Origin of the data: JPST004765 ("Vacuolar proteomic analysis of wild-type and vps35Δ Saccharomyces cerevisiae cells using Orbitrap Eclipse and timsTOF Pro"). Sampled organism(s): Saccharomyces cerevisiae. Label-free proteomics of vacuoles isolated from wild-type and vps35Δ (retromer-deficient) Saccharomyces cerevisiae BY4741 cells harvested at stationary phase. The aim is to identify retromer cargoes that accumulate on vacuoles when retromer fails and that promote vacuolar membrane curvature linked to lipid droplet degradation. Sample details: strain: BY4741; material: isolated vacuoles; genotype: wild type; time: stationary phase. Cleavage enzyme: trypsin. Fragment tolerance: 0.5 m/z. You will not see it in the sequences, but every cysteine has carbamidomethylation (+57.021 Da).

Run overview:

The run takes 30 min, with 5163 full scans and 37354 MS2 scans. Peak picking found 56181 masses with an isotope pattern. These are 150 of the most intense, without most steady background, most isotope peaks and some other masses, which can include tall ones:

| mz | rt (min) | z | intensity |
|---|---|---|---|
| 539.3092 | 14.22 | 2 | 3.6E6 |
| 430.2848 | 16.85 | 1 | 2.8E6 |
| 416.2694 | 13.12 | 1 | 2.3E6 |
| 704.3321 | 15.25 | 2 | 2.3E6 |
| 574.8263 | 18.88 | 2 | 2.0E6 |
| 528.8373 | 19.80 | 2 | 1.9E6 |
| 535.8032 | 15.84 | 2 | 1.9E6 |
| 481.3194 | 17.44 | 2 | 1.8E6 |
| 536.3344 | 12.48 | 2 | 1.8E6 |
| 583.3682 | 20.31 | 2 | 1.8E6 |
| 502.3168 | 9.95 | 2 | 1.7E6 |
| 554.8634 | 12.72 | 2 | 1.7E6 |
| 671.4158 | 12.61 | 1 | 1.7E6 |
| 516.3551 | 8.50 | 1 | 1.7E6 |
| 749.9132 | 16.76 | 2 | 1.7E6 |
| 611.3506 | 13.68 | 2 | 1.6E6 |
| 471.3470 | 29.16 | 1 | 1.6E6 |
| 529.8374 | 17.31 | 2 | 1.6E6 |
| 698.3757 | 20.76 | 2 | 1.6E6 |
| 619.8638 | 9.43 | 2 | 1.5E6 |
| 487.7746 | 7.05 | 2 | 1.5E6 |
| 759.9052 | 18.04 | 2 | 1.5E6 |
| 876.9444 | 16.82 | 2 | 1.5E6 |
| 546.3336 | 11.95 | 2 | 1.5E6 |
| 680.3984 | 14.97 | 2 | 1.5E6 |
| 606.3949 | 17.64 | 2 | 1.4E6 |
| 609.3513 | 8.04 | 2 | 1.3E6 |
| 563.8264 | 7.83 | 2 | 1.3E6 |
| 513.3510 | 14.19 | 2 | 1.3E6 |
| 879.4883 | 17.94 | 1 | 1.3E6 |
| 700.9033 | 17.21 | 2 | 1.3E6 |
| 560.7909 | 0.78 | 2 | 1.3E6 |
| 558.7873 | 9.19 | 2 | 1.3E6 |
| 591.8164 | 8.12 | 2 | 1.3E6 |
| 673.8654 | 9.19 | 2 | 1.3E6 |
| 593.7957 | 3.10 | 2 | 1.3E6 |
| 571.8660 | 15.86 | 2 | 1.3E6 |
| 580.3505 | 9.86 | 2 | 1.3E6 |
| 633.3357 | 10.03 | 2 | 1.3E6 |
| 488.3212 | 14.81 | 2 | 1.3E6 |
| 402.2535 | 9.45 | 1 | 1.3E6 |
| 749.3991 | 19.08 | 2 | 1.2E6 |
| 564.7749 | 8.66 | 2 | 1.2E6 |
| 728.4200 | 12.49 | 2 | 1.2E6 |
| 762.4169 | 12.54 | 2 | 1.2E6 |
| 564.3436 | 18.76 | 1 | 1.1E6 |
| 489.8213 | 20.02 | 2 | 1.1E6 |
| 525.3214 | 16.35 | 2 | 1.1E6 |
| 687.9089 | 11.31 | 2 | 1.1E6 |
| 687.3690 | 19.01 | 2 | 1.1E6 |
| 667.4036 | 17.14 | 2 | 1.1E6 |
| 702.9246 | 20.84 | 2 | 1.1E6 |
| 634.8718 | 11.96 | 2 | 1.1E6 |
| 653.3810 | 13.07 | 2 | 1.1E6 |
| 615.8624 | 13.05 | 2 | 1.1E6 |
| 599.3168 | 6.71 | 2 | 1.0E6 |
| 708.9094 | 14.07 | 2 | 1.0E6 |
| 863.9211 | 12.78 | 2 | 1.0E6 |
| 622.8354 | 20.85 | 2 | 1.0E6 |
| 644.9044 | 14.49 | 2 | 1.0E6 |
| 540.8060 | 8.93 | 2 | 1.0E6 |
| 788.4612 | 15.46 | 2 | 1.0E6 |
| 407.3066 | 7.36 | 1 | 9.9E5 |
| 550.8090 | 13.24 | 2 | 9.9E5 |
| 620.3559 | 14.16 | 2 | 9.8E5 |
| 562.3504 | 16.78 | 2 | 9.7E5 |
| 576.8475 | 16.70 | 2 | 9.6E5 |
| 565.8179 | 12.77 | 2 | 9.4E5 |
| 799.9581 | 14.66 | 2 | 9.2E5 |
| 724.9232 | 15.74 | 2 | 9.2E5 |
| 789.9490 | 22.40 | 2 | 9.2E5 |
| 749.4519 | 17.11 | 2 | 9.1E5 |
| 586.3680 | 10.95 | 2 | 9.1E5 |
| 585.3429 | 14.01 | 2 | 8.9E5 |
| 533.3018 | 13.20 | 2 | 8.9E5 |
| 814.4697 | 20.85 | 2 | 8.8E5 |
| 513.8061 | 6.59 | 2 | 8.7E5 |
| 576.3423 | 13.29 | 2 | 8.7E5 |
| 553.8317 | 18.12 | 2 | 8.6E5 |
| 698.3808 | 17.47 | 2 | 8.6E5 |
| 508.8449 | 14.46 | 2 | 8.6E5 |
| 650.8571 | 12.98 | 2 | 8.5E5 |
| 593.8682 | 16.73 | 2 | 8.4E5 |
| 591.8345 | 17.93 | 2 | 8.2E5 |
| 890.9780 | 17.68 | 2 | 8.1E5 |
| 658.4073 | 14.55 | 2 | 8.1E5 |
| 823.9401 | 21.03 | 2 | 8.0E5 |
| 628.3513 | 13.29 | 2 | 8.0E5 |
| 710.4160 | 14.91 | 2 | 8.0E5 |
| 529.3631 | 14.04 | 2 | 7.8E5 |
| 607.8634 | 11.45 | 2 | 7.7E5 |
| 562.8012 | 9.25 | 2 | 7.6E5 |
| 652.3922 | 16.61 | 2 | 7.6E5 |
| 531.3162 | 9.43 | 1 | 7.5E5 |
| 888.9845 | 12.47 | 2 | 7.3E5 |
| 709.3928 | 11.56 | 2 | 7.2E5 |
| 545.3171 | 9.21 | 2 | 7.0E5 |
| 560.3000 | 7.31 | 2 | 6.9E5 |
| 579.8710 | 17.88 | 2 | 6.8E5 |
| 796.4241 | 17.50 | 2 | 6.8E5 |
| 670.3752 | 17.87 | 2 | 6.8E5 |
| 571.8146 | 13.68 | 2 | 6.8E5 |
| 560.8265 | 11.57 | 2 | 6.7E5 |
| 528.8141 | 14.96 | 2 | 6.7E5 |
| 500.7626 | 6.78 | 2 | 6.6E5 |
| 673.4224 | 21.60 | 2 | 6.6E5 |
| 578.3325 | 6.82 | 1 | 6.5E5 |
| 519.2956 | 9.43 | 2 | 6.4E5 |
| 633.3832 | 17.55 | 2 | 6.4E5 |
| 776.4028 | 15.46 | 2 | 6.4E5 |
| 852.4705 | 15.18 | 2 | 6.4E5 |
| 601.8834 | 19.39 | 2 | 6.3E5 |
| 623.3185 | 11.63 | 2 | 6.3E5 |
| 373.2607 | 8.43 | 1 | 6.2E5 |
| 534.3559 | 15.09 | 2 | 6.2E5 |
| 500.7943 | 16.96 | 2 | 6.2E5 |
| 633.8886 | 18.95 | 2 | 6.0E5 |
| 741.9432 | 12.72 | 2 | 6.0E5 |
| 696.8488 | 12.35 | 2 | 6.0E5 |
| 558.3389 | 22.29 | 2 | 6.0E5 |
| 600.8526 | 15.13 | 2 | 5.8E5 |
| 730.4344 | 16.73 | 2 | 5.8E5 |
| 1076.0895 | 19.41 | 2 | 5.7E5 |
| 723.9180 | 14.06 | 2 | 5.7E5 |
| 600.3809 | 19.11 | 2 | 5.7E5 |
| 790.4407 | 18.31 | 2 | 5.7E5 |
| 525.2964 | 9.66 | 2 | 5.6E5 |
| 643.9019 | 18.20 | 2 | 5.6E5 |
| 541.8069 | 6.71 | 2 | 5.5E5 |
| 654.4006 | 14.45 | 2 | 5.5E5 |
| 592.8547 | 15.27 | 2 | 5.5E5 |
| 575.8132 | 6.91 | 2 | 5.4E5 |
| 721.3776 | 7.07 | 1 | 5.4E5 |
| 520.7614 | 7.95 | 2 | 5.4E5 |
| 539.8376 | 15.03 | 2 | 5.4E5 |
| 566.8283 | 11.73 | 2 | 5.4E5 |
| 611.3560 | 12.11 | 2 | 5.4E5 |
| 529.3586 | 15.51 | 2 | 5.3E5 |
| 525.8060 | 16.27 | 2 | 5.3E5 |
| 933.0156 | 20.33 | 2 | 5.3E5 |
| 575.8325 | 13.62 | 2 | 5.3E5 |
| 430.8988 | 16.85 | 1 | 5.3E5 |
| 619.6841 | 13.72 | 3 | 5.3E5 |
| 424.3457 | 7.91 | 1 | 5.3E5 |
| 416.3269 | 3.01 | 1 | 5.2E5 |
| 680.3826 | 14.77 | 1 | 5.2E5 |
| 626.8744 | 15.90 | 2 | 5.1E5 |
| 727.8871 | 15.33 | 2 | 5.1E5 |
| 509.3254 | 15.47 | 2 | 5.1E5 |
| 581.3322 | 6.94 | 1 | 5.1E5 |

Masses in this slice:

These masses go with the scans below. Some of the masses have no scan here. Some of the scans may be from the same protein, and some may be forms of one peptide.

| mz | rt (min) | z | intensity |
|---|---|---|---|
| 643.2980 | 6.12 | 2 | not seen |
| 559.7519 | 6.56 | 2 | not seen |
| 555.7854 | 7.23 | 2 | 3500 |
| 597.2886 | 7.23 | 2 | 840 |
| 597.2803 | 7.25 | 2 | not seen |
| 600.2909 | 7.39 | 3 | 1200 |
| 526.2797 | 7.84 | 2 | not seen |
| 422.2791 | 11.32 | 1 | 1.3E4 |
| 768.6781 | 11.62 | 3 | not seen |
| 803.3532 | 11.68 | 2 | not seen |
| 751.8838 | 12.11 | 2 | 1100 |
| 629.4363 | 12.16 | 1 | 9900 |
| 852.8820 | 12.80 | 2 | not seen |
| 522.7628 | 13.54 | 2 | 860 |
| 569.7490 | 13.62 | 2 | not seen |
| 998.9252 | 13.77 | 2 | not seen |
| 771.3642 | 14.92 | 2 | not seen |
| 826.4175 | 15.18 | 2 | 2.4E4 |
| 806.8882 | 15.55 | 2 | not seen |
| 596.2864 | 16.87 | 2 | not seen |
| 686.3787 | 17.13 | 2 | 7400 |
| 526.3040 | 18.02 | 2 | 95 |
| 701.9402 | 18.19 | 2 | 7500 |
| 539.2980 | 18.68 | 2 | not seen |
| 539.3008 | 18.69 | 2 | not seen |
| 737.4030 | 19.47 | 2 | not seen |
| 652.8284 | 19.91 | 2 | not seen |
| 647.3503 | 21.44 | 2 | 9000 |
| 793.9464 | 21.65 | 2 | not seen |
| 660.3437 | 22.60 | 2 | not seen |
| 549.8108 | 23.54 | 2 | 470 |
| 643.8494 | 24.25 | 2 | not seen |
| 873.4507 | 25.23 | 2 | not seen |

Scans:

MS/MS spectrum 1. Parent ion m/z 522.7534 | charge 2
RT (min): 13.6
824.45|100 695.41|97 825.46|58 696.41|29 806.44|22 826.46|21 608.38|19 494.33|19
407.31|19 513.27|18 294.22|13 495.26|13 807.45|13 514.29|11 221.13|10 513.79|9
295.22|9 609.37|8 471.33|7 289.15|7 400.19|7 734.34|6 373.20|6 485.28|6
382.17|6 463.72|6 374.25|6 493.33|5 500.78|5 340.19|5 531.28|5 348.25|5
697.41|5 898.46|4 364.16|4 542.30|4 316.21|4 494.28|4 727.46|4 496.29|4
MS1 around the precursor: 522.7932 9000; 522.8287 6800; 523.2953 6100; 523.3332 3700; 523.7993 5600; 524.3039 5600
Peak labels:
* 294.22 = y2
* 407.31 = y3
* 494.33 = y4
* 608.38 = y5
* 695.41 = y6
* 348.25 = y6++
* 824.45 = y7
* 221.13 = b2
* 898.46 = b8
* 806.44 = y7-H2O
* 485.28 = y8-H2O++
* 734.34 = b7-NH3
* 513.79 = precursor-H2O++
* 609.37 = y5 13C
* 696.41 = y6 13C
* 825.46 = y7 13C
Ranking:
- GYESNSLFK: 0.99
Protein: Calcium-transporting ATPase 2 (PMC1, P38929)

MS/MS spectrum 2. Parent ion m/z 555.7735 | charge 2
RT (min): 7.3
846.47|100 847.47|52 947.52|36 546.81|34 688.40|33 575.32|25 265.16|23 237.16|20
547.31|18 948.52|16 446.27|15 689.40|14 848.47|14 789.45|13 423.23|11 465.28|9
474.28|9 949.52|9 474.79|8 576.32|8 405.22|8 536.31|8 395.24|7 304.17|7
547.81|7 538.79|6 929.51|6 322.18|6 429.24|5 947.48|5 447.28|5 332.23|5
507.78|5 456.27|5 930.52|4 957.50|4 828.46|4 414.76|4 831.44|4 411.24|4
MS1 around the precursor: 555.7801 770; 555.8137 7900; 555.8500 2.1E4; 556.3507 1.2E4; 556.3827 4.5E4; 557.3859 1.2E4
Peak labels:
* 332.23 = y3
* 446.27 = y4
* 575.32 = y5
* 688.40 = y6
* 789.45 = y7
* 846.47 = y8
* 947.52 = y9
* 474.28 = y9++
* 265.16 = b2
* 322.18 = b3
* 423.23 = b4
* 536.31 = b5
* 429.24 = y4-NH3
* 828.46 = y8-H2O
* 414.76 = y8-H2O++
* 929.51 = y9-H2O
* 465.28 = y9-H2O++
* 304.17 = b3-H2O
* 405.22 = b4-H2O
* 237.16 = a2
* 546.81 = precursor-H2O++
* 447.28 = y4 13C
* 576.32 = y5 13C
* 689.40 = y6 13C
* 847.47 = y8 13C
* 948.52 = y9 13C
Ranking:
- YTGTLENGQK: 0.99
Protein: FK506-binding protein 1 (FPR1, P20081)

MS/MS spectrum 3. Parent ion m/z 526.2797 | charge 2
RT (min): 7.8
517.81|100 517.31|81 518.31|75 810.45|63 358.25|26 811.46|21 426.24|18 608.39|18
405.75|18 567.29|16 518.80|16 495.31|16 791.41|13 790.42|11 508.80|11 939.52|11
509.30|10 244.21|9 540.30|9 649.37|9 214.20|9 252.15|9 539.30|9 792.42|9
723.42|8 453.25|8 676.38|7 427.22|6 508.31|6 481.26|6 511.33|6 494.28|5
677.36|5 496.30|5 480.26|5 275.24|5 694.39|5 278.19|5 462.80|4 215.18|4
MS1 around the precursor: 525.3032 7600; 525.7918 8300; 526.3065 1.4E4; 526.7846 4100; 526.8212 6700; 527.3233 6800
Peak labels:
* 244.21 = y2
* 358.25 = y3
* 495.31 = y4
* 608.39 = y5
* 723.42 = y6
* 810.45 = y7
* 405.75 = y7++
* 694.39 = b6
* 426.24 = b4-H2O
* 539.30 = b5-H2O
* 540.30 = b5-NH3
* 676.38 = b6-H2O
* 790.42 = b7-H2O
* 791.41 = b7-NH3
* 214.20 = a2
* 517.31 = precursor-H2O++
* 496.30 = y4 13C
* 811.46 = y7 13C
Ranking:
- QLSDLHNPK: 0.99
Protein: Calcium-transporting ATPase 2 (PMC1, P38929)

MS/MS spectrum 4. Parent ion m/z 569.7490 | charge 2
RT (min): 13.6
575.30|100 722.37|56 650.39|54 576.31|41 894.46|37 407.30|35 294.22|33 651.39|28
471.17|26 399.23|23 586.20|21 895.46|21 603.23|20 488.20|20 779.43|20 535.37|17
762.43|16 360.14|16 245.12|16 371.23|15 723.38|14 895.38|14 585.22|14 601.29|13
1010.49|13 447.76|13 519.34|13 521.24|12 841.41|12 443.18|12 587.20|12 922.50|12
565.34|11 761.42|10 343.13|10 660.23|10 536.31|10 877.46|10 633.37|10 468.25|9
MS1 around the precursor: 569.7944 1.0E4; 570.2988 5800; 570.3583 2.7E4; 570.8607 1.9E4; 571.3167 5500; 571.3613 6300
Peak labels:
* 294.22 = y2
* 407.30 = y3
* 535.37 = y4
* 650.39 = y5
* 779.43 = y6
* 894.46 = y7
* 447.76 = y7++
* 245.12 = b2
* 360.14 = b3
* 633.37 = y5-NH3
* 761.42 = y6-H2O
* 762.43 = y6-NH3
* 877.46 = y7-NH3
* 471.17 = b4-H2O
* 586.20 = b5-H2O
* 651.39 = y5 13C
* 895.38 = y7 13C
Ranking:
- EDDEDQLFK: 0.99
Protein: Calcium-transporting ATPase 2 (PMC1, P38929)

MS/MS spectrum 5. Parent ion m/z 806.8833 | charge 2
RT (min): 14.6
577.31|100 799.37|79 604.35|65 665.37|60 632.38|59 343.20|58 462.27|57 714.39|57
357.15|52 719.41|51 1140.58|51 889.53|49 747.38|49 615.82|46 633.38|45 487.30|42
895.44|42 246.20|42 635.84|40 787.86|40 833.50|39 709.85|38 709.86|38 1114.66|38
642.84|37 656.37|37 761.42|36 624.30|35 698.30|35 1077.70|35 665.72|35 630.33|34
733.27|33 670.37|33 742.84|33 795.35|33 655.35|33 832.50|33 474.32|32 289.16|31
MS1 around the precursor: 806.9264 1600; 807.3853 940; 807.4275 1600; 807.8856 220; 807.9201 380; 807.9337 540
Peak labels:
* 246.20 = y2
* 474.32 = y4
* 632.38 = y6
* 719.41 = y7
* 832.50 = y8
* 889.53 = y9
* 635.84 = y12++
* 343.20 = b4
* 577.31 = b6
Ranking:
- ADVGFSM(ox)GISGTEVAR: 0.99
Protein: Calcium-transporting ATPase 2 (PMC1, P38929)

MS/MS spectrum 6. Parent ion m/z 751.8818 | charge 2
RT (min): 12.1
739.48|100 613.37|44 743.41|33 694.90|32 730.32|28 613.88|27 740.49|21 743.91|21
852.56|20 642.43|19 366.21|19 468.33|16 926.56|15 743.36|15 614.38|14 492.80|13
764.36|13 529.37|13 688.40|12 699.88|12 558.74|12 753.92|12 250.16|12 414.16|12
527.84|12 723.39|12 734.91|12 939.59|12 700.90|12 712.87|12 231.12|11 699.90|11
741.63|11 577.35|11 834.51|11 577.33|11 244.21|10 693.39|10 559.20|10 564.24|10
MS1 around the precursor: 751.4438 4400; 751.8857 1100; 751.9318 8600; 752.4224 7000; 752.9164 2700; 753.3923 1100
Peak labels:
* 244.21 = y2
* 642.43 = y5
* 739.48 = y6
* 852.56 = y7
* 939.59 = y8
* 613.37 = y11++
* 694.90 = y12++
* 564.24 = b5
* 764.36 = b7
* 834.51 = y7-H2O
* 250.16 = a2
* 740.49 = y6 13C
Ranking:
- NYGDNSLPERIPK: 0.99
Protein: Calcium-transporting ATPase 2 (PMC1, P38929)

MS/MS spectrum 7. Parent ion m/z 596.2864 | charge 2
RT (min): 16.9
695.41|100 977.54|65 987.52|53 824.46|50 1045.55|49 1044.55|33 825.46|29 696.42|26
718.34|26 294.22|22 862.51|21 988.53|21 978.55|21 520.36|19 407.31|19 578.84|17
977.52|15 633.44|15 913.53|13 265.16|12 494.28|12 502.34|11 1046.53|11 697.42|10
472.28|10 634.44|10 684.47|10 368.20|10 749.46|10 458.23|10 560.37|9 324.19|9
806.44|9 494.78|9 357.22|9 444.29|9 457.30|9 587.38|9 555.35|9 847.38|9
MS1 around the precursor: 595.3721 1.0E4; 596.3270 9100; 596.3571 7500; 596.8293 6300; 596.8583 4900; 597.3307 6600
Compared with scan 1, this peptide measures about 147.07 Da heavier. Shared peaks include that scan's y2, y3, y4, y6 and y7. Moved by the same mass: that scan's b2 to 368.20 (b3 here), b8 to 1045.55 (b9 here).
Peak labels:
* 294.22 = y2
* 407.31 = y3
* 494.28 = y4
* 695.41 = y6
* 824.46 = y7
* 987.52 = y8
* 1044.55 = y9
* 368.20 = b3
* 1045.55 = b9
* 806.44 = y7-H2O
* 587.38 = precursor-H2O++
* 696.42 = y6 13C
* 825.46 = y7 13C
* 988.53 = y8 13C
* 1046.53 = b9 13C
Ranking:
- FGYESNSLFK: 0.99
Protein: Calcium-transporting ATPase 2 (PMC1, P38929)

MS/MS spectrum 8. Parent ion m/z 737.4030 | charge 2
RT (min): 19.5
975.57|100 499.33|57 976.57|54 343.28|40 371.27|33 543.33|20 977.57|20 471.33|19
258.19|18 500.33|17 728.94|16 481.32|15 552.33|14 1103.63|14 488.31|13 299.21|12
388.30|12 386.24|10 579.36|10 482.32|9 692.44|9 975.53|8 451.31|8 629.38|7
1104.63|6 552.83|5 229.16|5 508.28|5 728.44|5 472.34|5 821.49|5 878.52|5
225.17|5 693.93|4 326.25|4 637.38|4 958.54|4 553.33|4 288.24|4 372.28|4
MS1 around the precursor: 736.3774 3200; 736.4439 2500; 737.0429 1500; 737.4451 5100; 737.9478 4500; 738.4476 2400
Peak labels:
* 288.24 = y2
* 451.31 = y3
* 579.36 = y4
* 692.44 = y5
* 821.49 = y6
* 975.57 = y8
* 488.31 = y8++
* 1103.63 = y9
* 552.33 = y9++
* 637.38 = y11++
* 693.93 = y12++
* 258.19 = b3
* 371.27 = b4
* 499.33 = b5
* 958.54 = y8-NH3
* 543.33 = y9-H2O++
* 481.32 = b5-H2O
* 343.28 = a4
* 471.33 = a5
* 728.44 = precursor-H2O++
* 372.28 = b4 13C
* 500.33 = b5 13C
* 976.57 = y8 13C
* 1104.63 = y9 13C
Ranking:
- SLGLQPGELQYLR: 0.99
Protein: Calcium-transporting ATPase 2 (PMC1, P38929)

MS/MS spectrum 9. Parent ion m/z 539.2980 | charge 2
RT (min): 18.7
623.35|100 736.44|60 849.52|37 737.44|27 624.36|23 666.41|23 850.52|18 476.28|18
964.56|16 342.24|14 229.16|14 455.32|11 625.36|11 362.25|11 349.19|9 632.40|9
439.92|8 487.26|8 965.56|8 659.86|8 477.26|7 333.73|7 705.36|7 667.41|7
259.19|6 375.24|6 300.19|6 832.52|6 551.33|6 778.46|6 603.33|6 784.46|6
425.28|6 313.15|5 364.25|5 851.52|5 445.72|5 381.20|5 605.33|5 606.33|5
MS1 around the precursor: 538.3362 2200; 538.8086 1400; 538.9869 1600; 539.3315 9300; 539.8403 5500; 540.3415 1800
Peak labels:
* 362.25 = y3
* 476.28 = y4
* 623.35 = y5
* 736.44 = y6
* 849.52 = y7
* 425.28 = y7++
* 964.56 = y8
* 229.16 = b2
* 342.24 = b3
* 455.32 = b4
* 605.33 = y5-H2O
* 832.52 = y7-NH3
* 477.26 = y4 13C
* 624.36 = y5 13C
* 737.44 = y6 13C
* 850.52 = y7 13C
* 965.56 = y8 13C
Ranking:
- LDLLFNSQK: 0.99
Protein: Calcium-transporting ATPase 2 (PMC1, P38929)

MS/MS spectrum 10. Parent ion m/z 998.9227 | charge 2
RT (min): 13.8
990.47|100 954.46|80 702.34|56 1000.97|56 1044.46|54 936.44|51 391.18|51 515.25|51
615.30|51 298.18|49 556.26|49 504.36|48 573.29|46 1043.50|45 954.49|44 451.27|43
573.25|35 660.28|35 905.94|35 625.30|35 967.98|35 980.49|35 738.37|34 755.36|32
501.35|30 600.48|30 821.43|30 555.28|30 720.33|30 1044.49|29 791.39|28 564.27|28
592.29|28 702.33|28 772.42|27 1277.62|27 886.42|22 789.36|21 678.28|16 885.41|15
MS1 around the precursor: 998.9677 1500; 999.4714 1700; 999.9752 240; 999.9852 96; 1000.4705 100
Peak labels:
* 451.27 = y3
* 738.37 = y6
* 885.41 = y7
* 1043.50 = y9
* 1277.62 = y11
* 504.36 = b5
* 720.33 = b7
* 791.39 = b8
* 954.46 = b9
* 592.29 = y5-NH3
* 573.29 = b6-H2O
* 702.34 = b7-H2O
* 936.44 = b9-H2O
Ranking:
- STDISSEAYSAM(ox)EGTEFR: 0.90
Protein: Calcium-transporting ATPase 2 (PMC1, P38929)

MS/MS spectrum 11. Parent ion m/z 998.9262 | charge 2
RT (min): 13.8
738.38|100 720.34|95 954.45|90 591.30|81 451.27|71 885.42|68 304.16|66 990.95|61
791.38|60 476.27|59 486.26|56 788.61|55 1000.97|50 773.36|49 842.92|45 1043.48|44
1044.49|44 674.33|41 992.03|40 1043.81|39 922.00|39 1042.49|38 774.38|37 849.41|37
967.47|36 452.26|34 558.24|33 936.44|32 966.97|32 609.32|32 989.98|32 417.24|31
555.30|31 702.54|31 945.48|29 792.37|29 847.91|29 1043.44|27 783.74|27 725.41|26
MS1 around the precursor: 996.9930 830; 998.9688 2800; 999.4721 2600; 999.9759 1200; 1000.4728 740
The same precursor as scan 10 and at about the same time. Recurring here: that scan's b7, b8, b9, y3, y6, y7 and y9.
Peak labels:
* 451.27 = y3
* 609.32 = y5
* 738.38 = y6
* 885.42 = y7
* 1043.48 = y9
* 304.16 = b3
* 417.24 = b4
* 591.30 = b6
* 720.34 = b7
* 791.38 = b8
* 954.45 = b9
* 486.26 = b5-H2O
* 773.36 = b8-H2O
* 936.44 = b9-H2O
* 989.98 = precursor-H2O++
* 792.37 = b8 13C
Ranking:
- STDISSEAYSAM(ox)EGTEFR: 0.99
Protein: Calcium-transporting ATPase 2 (PMC1, P38929)

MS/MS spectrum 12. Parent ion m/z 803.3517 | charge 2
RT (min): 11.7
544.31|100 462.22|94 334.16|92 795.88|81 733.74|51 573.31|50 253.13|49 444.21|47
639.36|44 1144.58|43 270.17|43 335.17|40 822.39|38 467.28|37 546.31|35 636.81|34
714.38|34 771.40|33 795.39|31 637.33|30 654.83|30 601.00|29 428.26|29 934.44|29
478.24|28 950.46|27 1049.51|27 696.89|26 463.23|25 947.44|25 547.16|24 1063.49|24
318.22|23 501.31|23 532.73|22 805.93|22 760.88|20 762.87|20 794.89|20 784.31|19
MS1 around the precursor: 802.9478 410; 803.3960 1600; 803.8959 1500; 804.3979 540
Peak labels:
* 318.22 = y3
* 544.31 = y5
* 822.39 = y7
* 950.46 = y8
* 1144.58 = y10
* 636.81 = y11++
* 334.16 = b2
* 462.22 = b3
* 784.31 = b6
* 947.44 = b7
* 444.21 = b3-H2O
* 639.36 = b5-NH3
* 463.23 = b3 13C
Ranking:
- WM(ox)QPPQYDPEGNK: 0.99
Protein: Calcium-transporting ATPase 2 (PMC1, P38929)

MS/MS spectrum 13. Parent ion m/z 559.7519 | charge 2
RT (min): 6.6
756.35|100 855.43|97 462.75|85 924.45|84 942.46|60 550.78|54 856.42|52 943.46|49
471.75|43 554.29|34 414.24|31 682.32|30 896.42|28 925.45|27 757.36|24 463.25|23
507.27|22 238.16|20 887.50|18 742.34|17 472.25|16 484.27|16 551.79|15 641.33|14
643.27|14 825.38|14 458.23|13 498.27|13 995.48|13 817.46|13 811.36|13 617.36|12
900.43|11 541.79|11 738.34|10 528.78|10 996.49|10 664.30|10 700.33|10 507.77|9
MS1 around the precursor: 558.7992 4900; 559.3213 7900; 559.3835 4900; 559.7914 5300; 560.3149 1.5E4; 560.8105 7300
Peak labels:
* 554.29 = b5
* 641.33 = b6
* 756.35 = b7
* 855.43 = b8
* 942.46 = b9
* 471.75 = b9++
* 507.27 = b10++
* 738.34 = b7-H2O
* 924.45 = b9-H2O
* 995.48 = b10-H2O
* 550.78 = precursor-H2O++
* 757.36 = b7 13C
* 856.42 = b8 13C
* 925.45 = b9-H2O 13C
* 996.49 = b10-H2O 13C
Ranking:
- LESHSSDVSAS: 0.99
Protein: Uncharacterized protein YKL063C (YKL063C, P35725)

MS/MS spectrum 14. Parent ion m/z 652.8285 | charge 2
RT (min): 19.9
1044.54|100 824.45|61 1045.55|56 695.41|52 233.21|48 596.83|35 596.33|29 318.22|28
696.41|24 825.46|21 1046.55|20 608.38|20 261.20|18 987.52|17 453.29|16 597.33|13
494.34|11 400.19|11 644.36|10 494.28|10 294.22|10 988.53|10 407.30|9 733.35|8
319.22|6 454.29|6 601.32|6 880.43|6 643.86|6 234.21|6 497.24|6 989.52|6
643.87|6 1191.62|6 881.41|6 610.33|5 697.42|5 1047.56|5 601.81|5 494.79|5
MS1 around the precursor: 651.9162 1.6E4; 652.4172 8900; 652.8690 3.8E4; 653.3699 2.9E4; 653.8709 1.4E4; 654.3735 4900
Compared with scan 7, this peptide measures about 113.08 Da heavier. Recurring here: scan 7's y2, y3, y4, y6, y7, y8 and y9.
Peak labels:
* 294.22 = y2
* 407.30 = y3
* 494.34 = y4
* 608.38 = y5
* 695.41 = y6
* 824.45 = y7
* 987.52 = y8
* 1044.54 = y9
* 1191.62 = y10
* 596.33 = y10++
* 261.20 = b2
* 318.22 = b3
* 610.33 = b5
* 880.43 = b8-H2O
* 233.21 = a2
* 453.29 = a4
* 643.86 = precursor-H2O++
* 696.41 = y6 13C
* 825.46 = y7 13C
* 988.53 = y8 13C
* 1045.55 = y9 13C
Ranking:
- LFGYESNSLFK: 0.99
Protein: Calcium-transporting ATPase 2 (PMC1, P38929)

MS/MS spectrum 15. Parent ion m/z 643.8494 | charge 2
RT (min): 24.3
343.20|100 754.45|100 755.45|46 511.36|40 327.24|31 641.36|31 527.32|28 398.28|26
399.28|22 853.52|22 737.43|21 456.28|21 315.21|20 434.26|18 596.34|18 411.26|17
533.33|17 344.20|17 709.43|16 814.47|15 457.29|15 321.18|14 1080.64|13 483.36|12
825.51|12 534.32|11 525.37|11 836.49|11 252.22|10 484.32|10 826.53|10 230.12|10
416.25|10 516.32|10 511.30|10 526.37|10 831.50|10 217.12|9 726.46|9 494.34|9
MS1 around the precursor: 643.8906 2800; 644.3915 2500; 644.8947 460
Peak labels:
* 321.18 = y3
* 434.26 = y4
* 533.33 = y5
* 831.50 = y8
* 230.12 = b2
* 343.20 = b3
* 456.28 = b4
* 527.32 = b5
* 641.36 = b6
* 754.45 = b7
* 853.52 = b8
* 1080.64 = b10
* 416.25 = y4-H2O
* 516.32 = y5-NH3
* 814.47 = y8-NH3
* 737.43 = b7-NH3
* 836.49 = b8-NH3
* 315.21 = a3
* 726.46 = a7
* 825.51 = a8
* 755.45 = b7 13C
Ranking:
- NDLLANIVLNST: 0.99
Protein: Calcium-transporting ATPase 2 (PMC1, P38929)

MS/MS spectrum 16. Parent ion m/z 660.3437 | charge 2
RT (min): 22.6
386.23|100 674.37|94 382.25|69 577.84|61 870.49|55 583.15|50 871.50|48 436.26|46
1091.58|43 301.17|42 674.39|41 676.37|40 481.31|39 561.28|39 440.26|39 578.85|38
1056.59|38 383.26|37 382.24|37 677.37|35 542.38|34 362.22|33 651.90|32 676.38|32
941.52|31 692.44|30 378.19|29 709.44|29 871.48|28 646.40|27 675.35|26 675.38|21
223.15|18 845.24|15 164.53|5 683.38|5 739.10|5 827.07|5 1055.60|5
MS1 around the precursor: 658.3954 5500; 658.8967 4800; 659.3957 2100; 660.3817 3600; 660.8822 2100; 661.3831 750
Peak labels:
* 646.40 = y6
* 301.17 = b2
* 561.28 = b4
* 674.37 = b5
* 386.23 = b6++
* 870.49 = b7
* 941.52 = b8
* 1055.60 = b9
* 577.84 = b10++
* 871.48 = b7 13C
Ranking:
- HYPYIPVANVF: 0.99
Protein: Probable thioesterase YBR096W (YBR096W, P38256)

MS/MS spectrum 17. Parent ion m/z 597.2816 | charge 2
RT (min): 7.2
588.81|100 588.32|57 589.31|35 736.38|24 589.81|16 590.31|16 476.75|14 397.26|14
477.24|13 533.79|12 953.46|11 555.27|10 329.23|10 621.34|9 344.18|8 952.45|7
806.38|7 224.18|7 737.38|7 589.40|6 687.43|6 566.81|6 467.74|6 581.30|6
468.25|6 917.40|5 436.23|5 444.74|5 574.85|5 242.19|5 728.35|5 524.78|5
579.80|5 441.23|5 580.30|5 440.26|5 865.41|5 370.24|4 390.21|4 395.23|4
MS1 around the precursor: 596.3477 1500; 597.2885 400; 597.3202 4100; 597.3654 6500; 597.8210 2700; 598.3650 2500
Peak labels:
* 397.26 = y3
* 621.34 = y5
* 736.38 = y6
* 865.41 = y7
* 952.45 = y8
* 476.75 = y8++
* 329.23 = b3
* 224.18 = b2-H2O
* 440.26 = b4-H2O
* 441.23 = b4-NH3
* 555.27 = b5-H2O
* 917.40 = b8-NH3
* 588.32 = precursor-H2O++
* 737.38 = y6 13C
Ranking:
- QLSEDSHHLQ: 0.99
Protein: Tropomyosin-1 (TPM1, P17536)

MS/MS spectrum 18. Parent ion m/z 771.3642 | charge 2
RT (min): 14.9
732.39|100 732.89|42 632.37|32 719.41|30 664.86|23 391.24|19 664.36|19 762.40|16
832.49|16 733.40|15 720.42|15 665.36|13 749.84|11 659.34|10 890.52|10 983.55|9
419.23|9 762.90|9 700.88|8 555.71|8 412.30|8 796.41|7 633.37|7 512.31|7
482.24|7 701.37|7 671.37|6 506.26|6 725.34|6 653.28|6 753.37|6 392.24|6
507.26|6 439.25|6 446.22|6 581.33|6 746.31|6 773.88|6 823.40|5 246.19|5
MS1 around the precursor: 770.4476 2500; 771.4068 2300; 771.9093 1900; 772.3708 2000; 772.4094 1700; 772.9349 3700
Against scan 5, the neutral mass is about 71.04 Da lighter. Recurring here: scan 5's y2, y6, y7 and y8. Moved by the same mass: that scan's b6 to 506.26 (b5 here).
Peak labels:
* 246.19 = y2
* 632.37 = y6
* 719.41 = y7
* 832.49 = y8
* 664.36 = y13++
* 419.23 = b4
* 506.26 = b5
* 653.28 = b6
* 823.40 = b8
* 701.37 = y7-H2O
* 391.24 = a4
* 762.40 = precursor-H2O++
* 633.37 = y6 13C
* 720.42 = y7 13C
Ranking:
- DVGFSM(ox)GISGTEVAR: 0.99
Protein: Calcium-transporting ATPase 2 (PMC1, P38929)

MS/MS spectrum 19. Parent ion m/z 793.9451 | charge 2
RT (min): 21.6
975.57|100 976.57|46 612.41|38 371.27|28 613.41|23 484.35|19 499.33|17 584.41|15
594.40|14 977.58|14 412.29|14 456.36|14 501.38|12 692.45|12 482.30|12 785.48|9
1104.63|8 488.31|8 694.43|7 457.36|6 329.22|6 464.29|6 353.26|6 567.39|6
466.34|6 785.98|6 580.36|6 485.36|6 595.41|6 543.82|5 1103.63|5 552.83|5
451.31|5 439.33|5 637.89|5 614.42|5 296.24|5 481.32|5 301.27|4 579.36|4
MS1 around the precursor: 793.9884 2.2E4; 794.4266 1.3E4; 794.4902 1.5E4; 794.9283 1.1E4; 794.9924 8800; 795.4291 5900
Relative to scan 8, this peptide measures about 113.08 Da heavier. Shared peaks include scan 8's y3, y4, y5, y8, y8++ and y9. Shifted by that mass: scan 8's b3 to 371.27 (b4 here), b4 to 484.35 (b5 here), b5 to 612.41 (b6 here).
Peak labels:
* 451.31 = y3
* 579.36 = y4
* 692.45 = y5
* 975.57 = y8
* 488.31 = y8++
* 1103.63 = y9
* 371.27 = b4
* 484.35 = b5
* 612.41 = b6
* 296.24 = b3-H2O
* 353.26 = b4-H2O
* 466.34 = b5-H2O
* 594.40 = b6-H2O
* 456.36 = a5
* 584.41 = a6
* 485.36 = b5 13C
* 976.57 = y8 13C
Ranking:
- LSLGLQPGELQYLR: 0.99
Protein: Calcium-transporting ATPase 2 (PMC1, P38929)

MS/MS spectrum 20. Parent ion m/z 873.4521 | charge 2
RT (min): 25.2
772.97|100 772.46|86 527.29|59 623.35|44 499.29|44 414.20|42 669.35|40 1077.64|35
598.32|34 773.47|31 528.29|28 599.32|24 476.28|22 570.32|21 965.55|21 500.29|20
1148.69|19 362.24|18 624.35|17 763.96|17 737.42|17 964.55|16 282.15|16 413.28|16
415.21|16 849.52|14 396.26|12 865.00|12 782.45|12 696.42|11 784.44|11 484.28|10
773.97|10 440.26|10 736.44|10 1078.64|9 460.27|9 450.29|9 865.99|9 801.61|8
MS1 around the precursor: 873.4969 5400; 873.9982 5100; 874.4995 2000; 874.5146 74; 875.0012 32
Against scan 9, the neutral mass is about 668.31 Da heavier. The peaks in common include that scan's y3, y4, y5, y6, y7 and y8.
Peak labels:
* 362.24 = y3
* 476.28 = y4
* 623.35 = y5
* 736.44 = y6
* 849.52 = y7
* 964.55 = y8
* 1077.64 = y9
* 1148.69 = y10
* 772.46 = y14++
* 414.20 = b4
* 527.29 = b5
* 598.32 = b6
* 669.35 = b7
* 782.45 = b8
* 282.15 = b3-H2O
* 396.26 = b4-H2O
* 499.29 = a5
* 570.32 = a6
* 415.21 = b4 13C
* 624.35 = y5 13C
* 1078.64 = y9 13C
Ranking:
- DSPNIAALDLLFNSQK: 0.99
Protein: Calcium-transporting ATPase 2 (PMC1, P38929)

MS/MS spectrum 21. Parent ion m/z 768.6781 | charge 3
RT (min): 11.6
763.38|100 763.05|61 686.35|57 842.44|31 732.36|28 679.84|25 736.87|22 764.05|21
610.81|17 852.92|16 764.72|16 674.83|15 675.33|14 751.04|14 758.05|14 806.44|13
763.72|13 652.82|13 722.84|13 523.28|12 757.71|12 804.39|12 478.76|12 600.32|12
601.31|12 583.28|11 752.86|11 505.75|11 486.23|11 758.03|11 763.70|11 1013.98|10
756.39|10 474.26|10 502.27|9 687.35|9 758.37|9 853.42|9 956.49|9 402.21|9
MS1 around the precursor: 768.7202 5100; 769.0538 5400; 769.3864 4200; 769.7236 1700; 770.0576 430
Peak labels:
* 523.28 = y4
* 686.35 = y5
* 842.44 = y7
* 956.49 = y8
* 478.76 = y8++
* 804.39 = y14++
* 852.92 = y15++
* 474.26 = b8++
* 674.83 = b12++
* 583.28 = b5-NH3
* 600.32 = b5 or y10++
* 763.05 = precursor-H2O+++
* 687.35 = y5 13C
Ranking:
- NENNKPSYTGNENGVYDNFK: 0.90
Protein: Calcium-transporting ATPase 2 (PMC1, P38929)

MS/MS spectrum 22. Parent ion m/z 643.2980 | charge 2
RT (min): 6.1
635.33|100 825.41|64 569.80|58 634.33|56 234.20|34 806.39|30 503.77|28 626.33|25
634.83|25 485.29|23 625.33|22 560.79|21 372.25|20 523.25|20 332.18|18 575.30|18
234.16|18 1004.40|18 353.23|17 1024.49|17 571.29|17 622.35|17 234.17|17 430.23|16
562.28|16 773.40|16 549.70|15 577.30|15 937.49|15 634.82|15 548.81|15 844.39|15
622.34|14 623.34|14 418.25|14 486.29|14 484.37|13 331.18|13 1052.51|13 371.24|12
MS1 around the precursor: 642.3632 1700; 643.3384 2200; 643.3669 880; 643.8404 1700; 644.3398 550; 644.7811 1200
Peak labels:
* 371.24 = y3
* 485.29 = y4
* 622.35 = y5
* 937.49 = y8
* 1024.49 = y9
* 569.80 = y10++
* 577.30 = b5
* 1052.51 = b9
* 353.23 = y3-H2O
* 806.39 = y7-H2O
* 331.18 = b3-H2O
* 332.18 = b3-NH3
* 773.40 = a7
* 234.16 = y2 or a2
* 634.33 = precursor-H2O++
Ranking:
- FNSIDSHNHSK: 0.99
Protein: Calcium-transporting ATPase 2 (PMC1, P38929)

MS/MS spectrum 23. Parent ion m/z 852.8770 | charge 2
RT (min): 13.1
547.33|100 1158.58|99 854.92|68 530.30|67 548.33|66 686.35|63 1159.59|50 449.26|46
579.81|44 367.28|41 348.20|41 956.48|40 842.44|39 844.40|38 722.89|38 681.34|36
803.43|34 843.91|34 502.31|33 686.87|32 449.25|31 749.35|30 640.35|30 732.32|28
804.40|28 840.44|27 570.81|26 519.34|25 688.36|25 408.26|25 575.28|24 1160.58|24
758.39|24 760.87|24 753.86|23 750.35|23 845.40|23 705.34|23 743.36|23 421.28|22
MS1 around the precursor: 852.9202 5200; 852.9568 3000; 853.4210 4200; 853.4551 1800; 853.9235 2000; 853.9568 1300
Relative to scan 21, the neutral mass is about 599.27 Da lighter. Recurring here: scan 21's y5, y7 and y8.
Peak labels:
* 408.26 = y3
* 686.35 = y5
* 842.44 = y7
* 956.48 = y8
* 760.87 = y13++
* 348.20 = b3
* 449.26 = b4
* 749.35 = b7
* 732.32 = b7-NH3
* 421.28 = a4
* 843.91 = precursor-H2O++
Ranking:
- PSYTGNENGVYDNFK: 0.99
Protein: Calcium-transporting ATPase 2 (PMC1, P38929)

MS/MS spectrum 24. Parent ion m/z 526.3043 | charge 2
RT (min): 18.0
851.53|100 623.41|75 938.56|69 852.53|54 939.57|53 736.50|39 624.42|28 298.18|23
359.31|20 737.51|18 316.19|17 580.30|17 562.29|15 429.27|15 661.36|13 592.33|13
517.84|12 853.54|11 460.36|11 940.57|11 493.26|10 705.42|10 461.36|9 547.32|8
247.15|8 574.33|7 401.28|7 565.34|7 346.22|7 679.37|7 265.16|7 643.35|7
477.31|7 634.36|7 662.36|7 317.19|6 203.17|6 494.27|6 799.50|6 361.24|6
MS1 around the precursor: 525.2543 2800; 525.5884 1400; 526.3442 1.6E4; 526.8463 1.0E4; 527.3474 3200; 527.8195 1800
Peak labels: none
Ranking: unassigned

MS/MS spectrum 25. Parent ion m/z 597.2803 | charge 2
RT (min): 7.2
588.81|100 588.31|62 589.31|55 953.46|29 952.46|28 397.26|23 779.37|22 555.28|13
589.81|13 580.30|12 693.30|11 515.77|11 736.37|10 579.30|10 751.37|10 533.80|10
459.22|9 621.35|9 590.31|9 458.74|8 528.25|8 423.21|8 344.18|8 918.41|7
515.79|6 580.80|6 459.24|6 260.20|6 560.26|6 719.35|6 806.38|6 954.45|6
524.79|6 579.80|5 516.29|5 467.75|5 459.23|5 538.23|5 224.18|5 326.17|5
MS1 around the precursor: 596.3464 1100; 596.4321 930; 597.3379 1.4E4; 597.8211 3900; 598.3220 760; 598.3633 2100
The same precursor as scan 17 and at about the same time. Shared peaks include scan 17's y3, y5, y6 and y8.
Peak labels:
* 260.20 = y2
* 397.26 = y3
* 621.35 = y5
* 736.37 = y6
* 952.46 = y8
* 516.29 = y4-H2O
* 719.35 = y6-NH3
* 224.18 = b2-H2O
* 555.28 = b5-H2O
* 779.37 = b7-H2O
* 588.31 = precursor-H2O++
Ranking:
- QLSEDSHHLQ: 0.99
Protein: Tropomyosin-1 (TPM1, P17536)

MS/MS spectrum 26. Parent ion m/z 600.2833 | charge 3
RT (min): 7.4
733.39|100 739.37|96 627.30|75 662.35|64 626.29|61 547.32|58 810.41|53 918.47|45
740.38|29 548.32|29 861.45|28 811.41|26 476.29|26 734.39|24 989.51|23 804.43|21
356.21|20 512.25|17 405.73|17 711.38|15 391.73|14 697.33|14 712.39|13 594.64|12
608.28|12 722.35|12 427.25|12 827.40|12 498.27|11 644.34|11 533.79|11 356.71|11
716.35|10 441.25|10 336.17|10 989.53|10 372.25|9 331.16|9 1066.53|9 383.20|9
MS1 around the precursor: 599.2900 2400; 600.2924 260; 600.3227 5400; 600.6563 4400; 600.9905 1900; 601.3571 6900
Peak labels:
* 476.29 = y4
* 547.32 = y5
* 662.35 = y6
* 733.39 = y7
* 804.43 = y8
* 861.45 = y9
* 918.47 = y10
* 989.51 = y11
* 512.25 = b5
* 626.29 = b6
* 739.37 = b7
* 810.41 = b8
* 405.73 = b8++
* 441.25 = b9++
* 498.27 = b11++
* 1066.53 = b12
* 533.79 = b12++
* 716.35 = y7-NH3
* 608.28 = b6-H2O
* 722.35 = b7-NH3
* 383.20 = a4
* 711.38 = a7
* 644.34 = y14++ or y6-H2O
* 594.64 = precursor-H2O+++
* 734.39 = y7 13C
* 740.38 = b7 13C
* 811.41 = b8 13C
Ranking:
- ASDHTNIAAGGAADATNNK: 0.99
Protein: Uncharacterized protein YKL063C (YKL063C, P35725)

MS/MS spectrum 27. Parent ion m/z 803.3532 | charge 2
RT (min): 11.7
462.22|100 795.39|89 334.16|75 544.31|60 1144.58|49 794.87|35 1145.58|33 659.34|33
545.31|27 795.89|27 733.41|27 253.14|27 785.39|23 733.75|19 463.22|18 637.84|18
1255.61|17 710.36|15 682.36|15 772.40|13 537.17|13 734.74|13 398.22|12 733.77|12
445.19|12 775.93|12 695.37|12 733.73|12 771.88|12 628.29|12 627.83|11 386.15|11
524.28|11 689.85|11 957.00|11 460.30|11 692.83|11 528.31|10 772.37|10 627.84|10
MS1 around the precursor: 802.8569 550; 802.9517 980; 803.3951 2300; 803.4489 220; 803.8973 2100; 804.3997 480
The same precursor as scan 12 and at about the same time. Recurring here: that scan's b2, b3, y5 and y10.
Peak labels:
* 544.31 = y5
* 659.34 = y6
* 524.28 = y9++
* 1144.58 = y10
* 710.36 = y12++
* 334.16 = b2
* 462.22 = b3
* 1255.61 = y11-NH3
* 627.83 = y11-H2O++
* 445.19 = b3-NH3
* 628.29 = a5
* 463.22 = b3 13C
* 545.31 = y5 13C
* 1145.58 = y10 13C
Ranking:
- WM(ox)QPPQYDPEGNK: 0.99
Protein: Calcium-transporting ATPase 2 (PMC1, P38929)

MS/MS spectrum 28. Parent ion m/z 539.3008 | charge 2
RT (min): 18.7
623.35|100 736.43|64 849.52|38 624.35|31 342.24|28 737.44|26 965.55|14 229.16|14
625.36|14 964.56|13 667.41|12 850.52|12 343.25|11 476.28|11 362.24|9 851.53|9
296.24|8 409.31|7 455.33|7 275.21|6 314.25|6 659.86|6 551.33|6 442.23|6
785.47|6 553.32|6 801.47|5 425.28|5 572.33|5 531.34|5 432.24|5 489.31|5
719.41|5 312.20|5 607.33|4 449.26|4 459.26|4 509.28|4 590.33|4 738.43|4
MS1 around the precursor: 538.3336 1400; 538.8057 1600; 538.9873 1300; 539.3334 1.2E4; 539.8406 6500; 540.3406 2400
Same precursor as scan 9 and at about the same time. Shared peaks include scan 9's b4, y3, y4, y5, y6, y7, y7++ and y8.
Peak labels:
* 275.21 = y2
* 362.24 = y3
* 476.28 = y4
* 623.35 = y5
* 312.20 = y5++
* 736.43 = y6
* 849.52 = y7
* 425.28 = y7++
* 964.56 = y8
* 229.16 = b2
* 342.24 = b3
* 455.33 = b4
* 459.26 = y4-NH3
* 719.41 = y6-NH3
* 785.47 = b7-H2O
* 314.25 = a3
* 624.35 = y5 13C
* 737.44 = y6 13C
* 850.52 = y7 13C
Ranking:
- LDLLFNSQK: 0.99
Protein: Calcium-transporting ATPase 2 (PMC1, P38929)

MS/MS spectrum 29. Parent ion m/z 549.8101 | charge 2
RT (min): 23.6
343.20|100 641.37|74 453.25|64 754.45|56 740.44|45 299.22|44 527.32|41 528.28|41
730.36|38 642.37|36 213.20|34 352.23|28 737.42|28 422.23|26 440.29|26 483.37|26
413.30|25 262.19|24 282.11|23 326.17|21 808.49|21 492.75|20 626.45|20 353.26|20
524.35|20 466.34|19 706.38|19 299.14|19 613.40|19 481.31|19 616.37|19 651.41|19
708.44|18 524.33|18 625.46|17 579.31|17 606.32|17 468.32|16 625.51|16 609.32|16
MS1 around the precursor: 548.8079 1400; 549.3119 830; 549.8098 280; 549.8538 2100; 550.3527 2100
Peak labels:
* 343.20 = b3
* 527.32 = b5
* 641.37 = b6
* 754.45 = b7
* 440.29 = y4-H2O
* 626.45 = y6-NH3
* 213.20 = b2-NH3
* 326.17 = b3-NH3
* 737.42 = b7-NH3
* 642.37 = b6 13C
Ranking:
- NDLLANIVLN: 0.30
Protein: Calcium-transporting ATPase 2 (PMC1, P38929), if the peptide is right

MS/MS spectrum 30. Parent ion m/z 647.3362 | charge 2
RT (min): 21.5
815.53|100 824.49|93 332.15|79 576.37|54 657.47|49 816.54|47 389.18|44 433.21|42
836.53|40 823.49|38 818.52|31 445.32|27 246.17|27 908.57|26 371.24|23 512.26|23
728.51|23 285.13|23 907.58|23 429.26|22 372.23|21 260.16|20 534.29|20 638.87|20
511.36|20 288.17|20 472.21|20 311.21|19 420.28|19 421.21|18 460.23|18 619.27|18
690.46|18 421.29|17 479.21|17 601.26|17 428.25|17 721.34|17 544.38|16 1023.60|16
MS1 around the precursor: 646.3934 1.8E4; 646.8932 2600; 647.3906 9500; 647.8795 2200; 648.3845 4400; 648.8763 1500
Peak labels:
* 260.16 = y2
* 445.32 = y4
* 544.38 = y5
* 657.47 = y6
* 728.51 = y7
* 815.53 = y8
* 332.15 = b3
* 479.21 = b4
* 428.25 = y4-NH3
* 619.27 = b6-H2O
* 816.54 = y8 13C
Ranking:
- TDDFSAIVNAIK: 0.99
Protein: Calcium-transporting ATPase 2 (PMC1, P38929)

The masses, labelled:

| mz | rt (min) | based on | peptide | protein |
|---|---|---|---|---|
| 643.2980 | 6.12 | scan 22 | FNSIDSHNHSK | PMC1 |
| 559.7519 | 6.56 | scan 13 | LESHSSDVSAS | YKL063C |
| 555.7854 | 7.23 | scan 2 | YTGTLENGQK | FPR1 |
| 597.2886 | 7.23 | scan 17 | QLSEDSHHLQ | TPM1 |
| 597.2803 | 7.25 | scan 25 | QLSEDSHHLQ | TPM1 |
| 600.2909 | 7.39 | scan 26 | ASDHTNIAAGGAADATNNK | YKL063C |
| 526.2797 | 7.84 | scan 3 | QLSDLHNPK | PMC1 |
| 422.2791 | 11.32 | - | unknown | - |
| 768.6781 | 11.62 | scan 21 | NENNKPSYTGNENGVYDNFK | PMC1 |
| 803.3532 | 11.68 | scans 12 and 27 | WM(ox)QPPQYDPEGNK | PMC1 |
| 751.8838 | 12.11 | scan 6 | NYGDNSLPERIPK | PMC1 |
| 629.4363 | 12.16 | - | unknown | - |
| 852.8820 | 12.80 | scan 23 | PSYTGNENGVYDNFK | PMC1 |
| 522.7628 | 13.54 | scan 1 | GYESNSLFK | PMC1 |
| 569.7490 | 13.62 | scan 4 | EDDEDQLFK | PMC1 |
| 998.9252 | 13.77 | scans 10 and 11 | STDISSEAYSAM(ox)EGTEFR | PMC1 |
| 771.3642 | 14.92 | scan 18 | DVGFSM(ox)GISGTEVAR | PMC1 |
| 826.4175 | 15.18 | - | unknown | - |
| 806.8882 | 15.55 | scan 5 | ADVGFSM(ox)GISGTEVAR | PMC1 |
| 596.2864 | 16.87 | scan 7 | FGYESNSLFK | PMC1 |
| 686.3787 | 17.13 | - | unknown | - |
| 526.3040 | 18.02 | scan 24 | unknown | - |
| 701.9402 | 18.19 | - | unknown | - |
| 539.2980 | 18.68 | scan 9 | LDLLFNSQK | PMC1 |
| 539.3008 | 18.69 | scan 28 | LDLLFNSQK | PMC1 |
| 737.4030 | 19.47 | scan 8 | SLGLQPGELQYLR | PMC1 |
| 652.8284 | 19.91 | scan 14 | LFGYESNSLFK | PMC1 |
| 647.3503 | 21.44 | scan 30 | TDDFSAIVNAIK | PMC1 |
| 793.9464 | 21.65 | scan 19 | LSLGLQPGELQYLR | PMC1 |
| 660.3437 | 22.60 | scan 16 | HYPYIPVANVF | YBR096W |
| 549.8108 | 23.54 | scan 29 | NDLLANIVLN (only a guess) | PMC1, if the peptide is right |
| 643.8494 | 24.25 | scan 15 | NDLLANIVLNST | PMC1 |
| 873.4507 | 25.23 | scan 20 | DSPNIAALDLLFNSQK | PMC1 |

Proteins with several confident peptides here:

- Scans 1, 3, 4, 5, 6, 7, 8, 9, 10, 11, 12, 14, 15, 18, 19, 20, 21, 22, 23, 27, 28 and 30: 19 peptides of Calcium-transporting ATPase 2 (PMC1, P38929). These scans cover residues 14-33, 38-46, 54-64, 90-102, 136-148, 264-274, 497-508, 551-559, 584-597, 711-726, 780-797, 852-867 and 876-887 of its 1173 residues. Scan 29 may belong here too.
- Scans 13 and 26: 2 peptides of Uncharacterized protein YKL063C (YKL063C, P35725). These scans cover residues 66-95 of its 167 residues.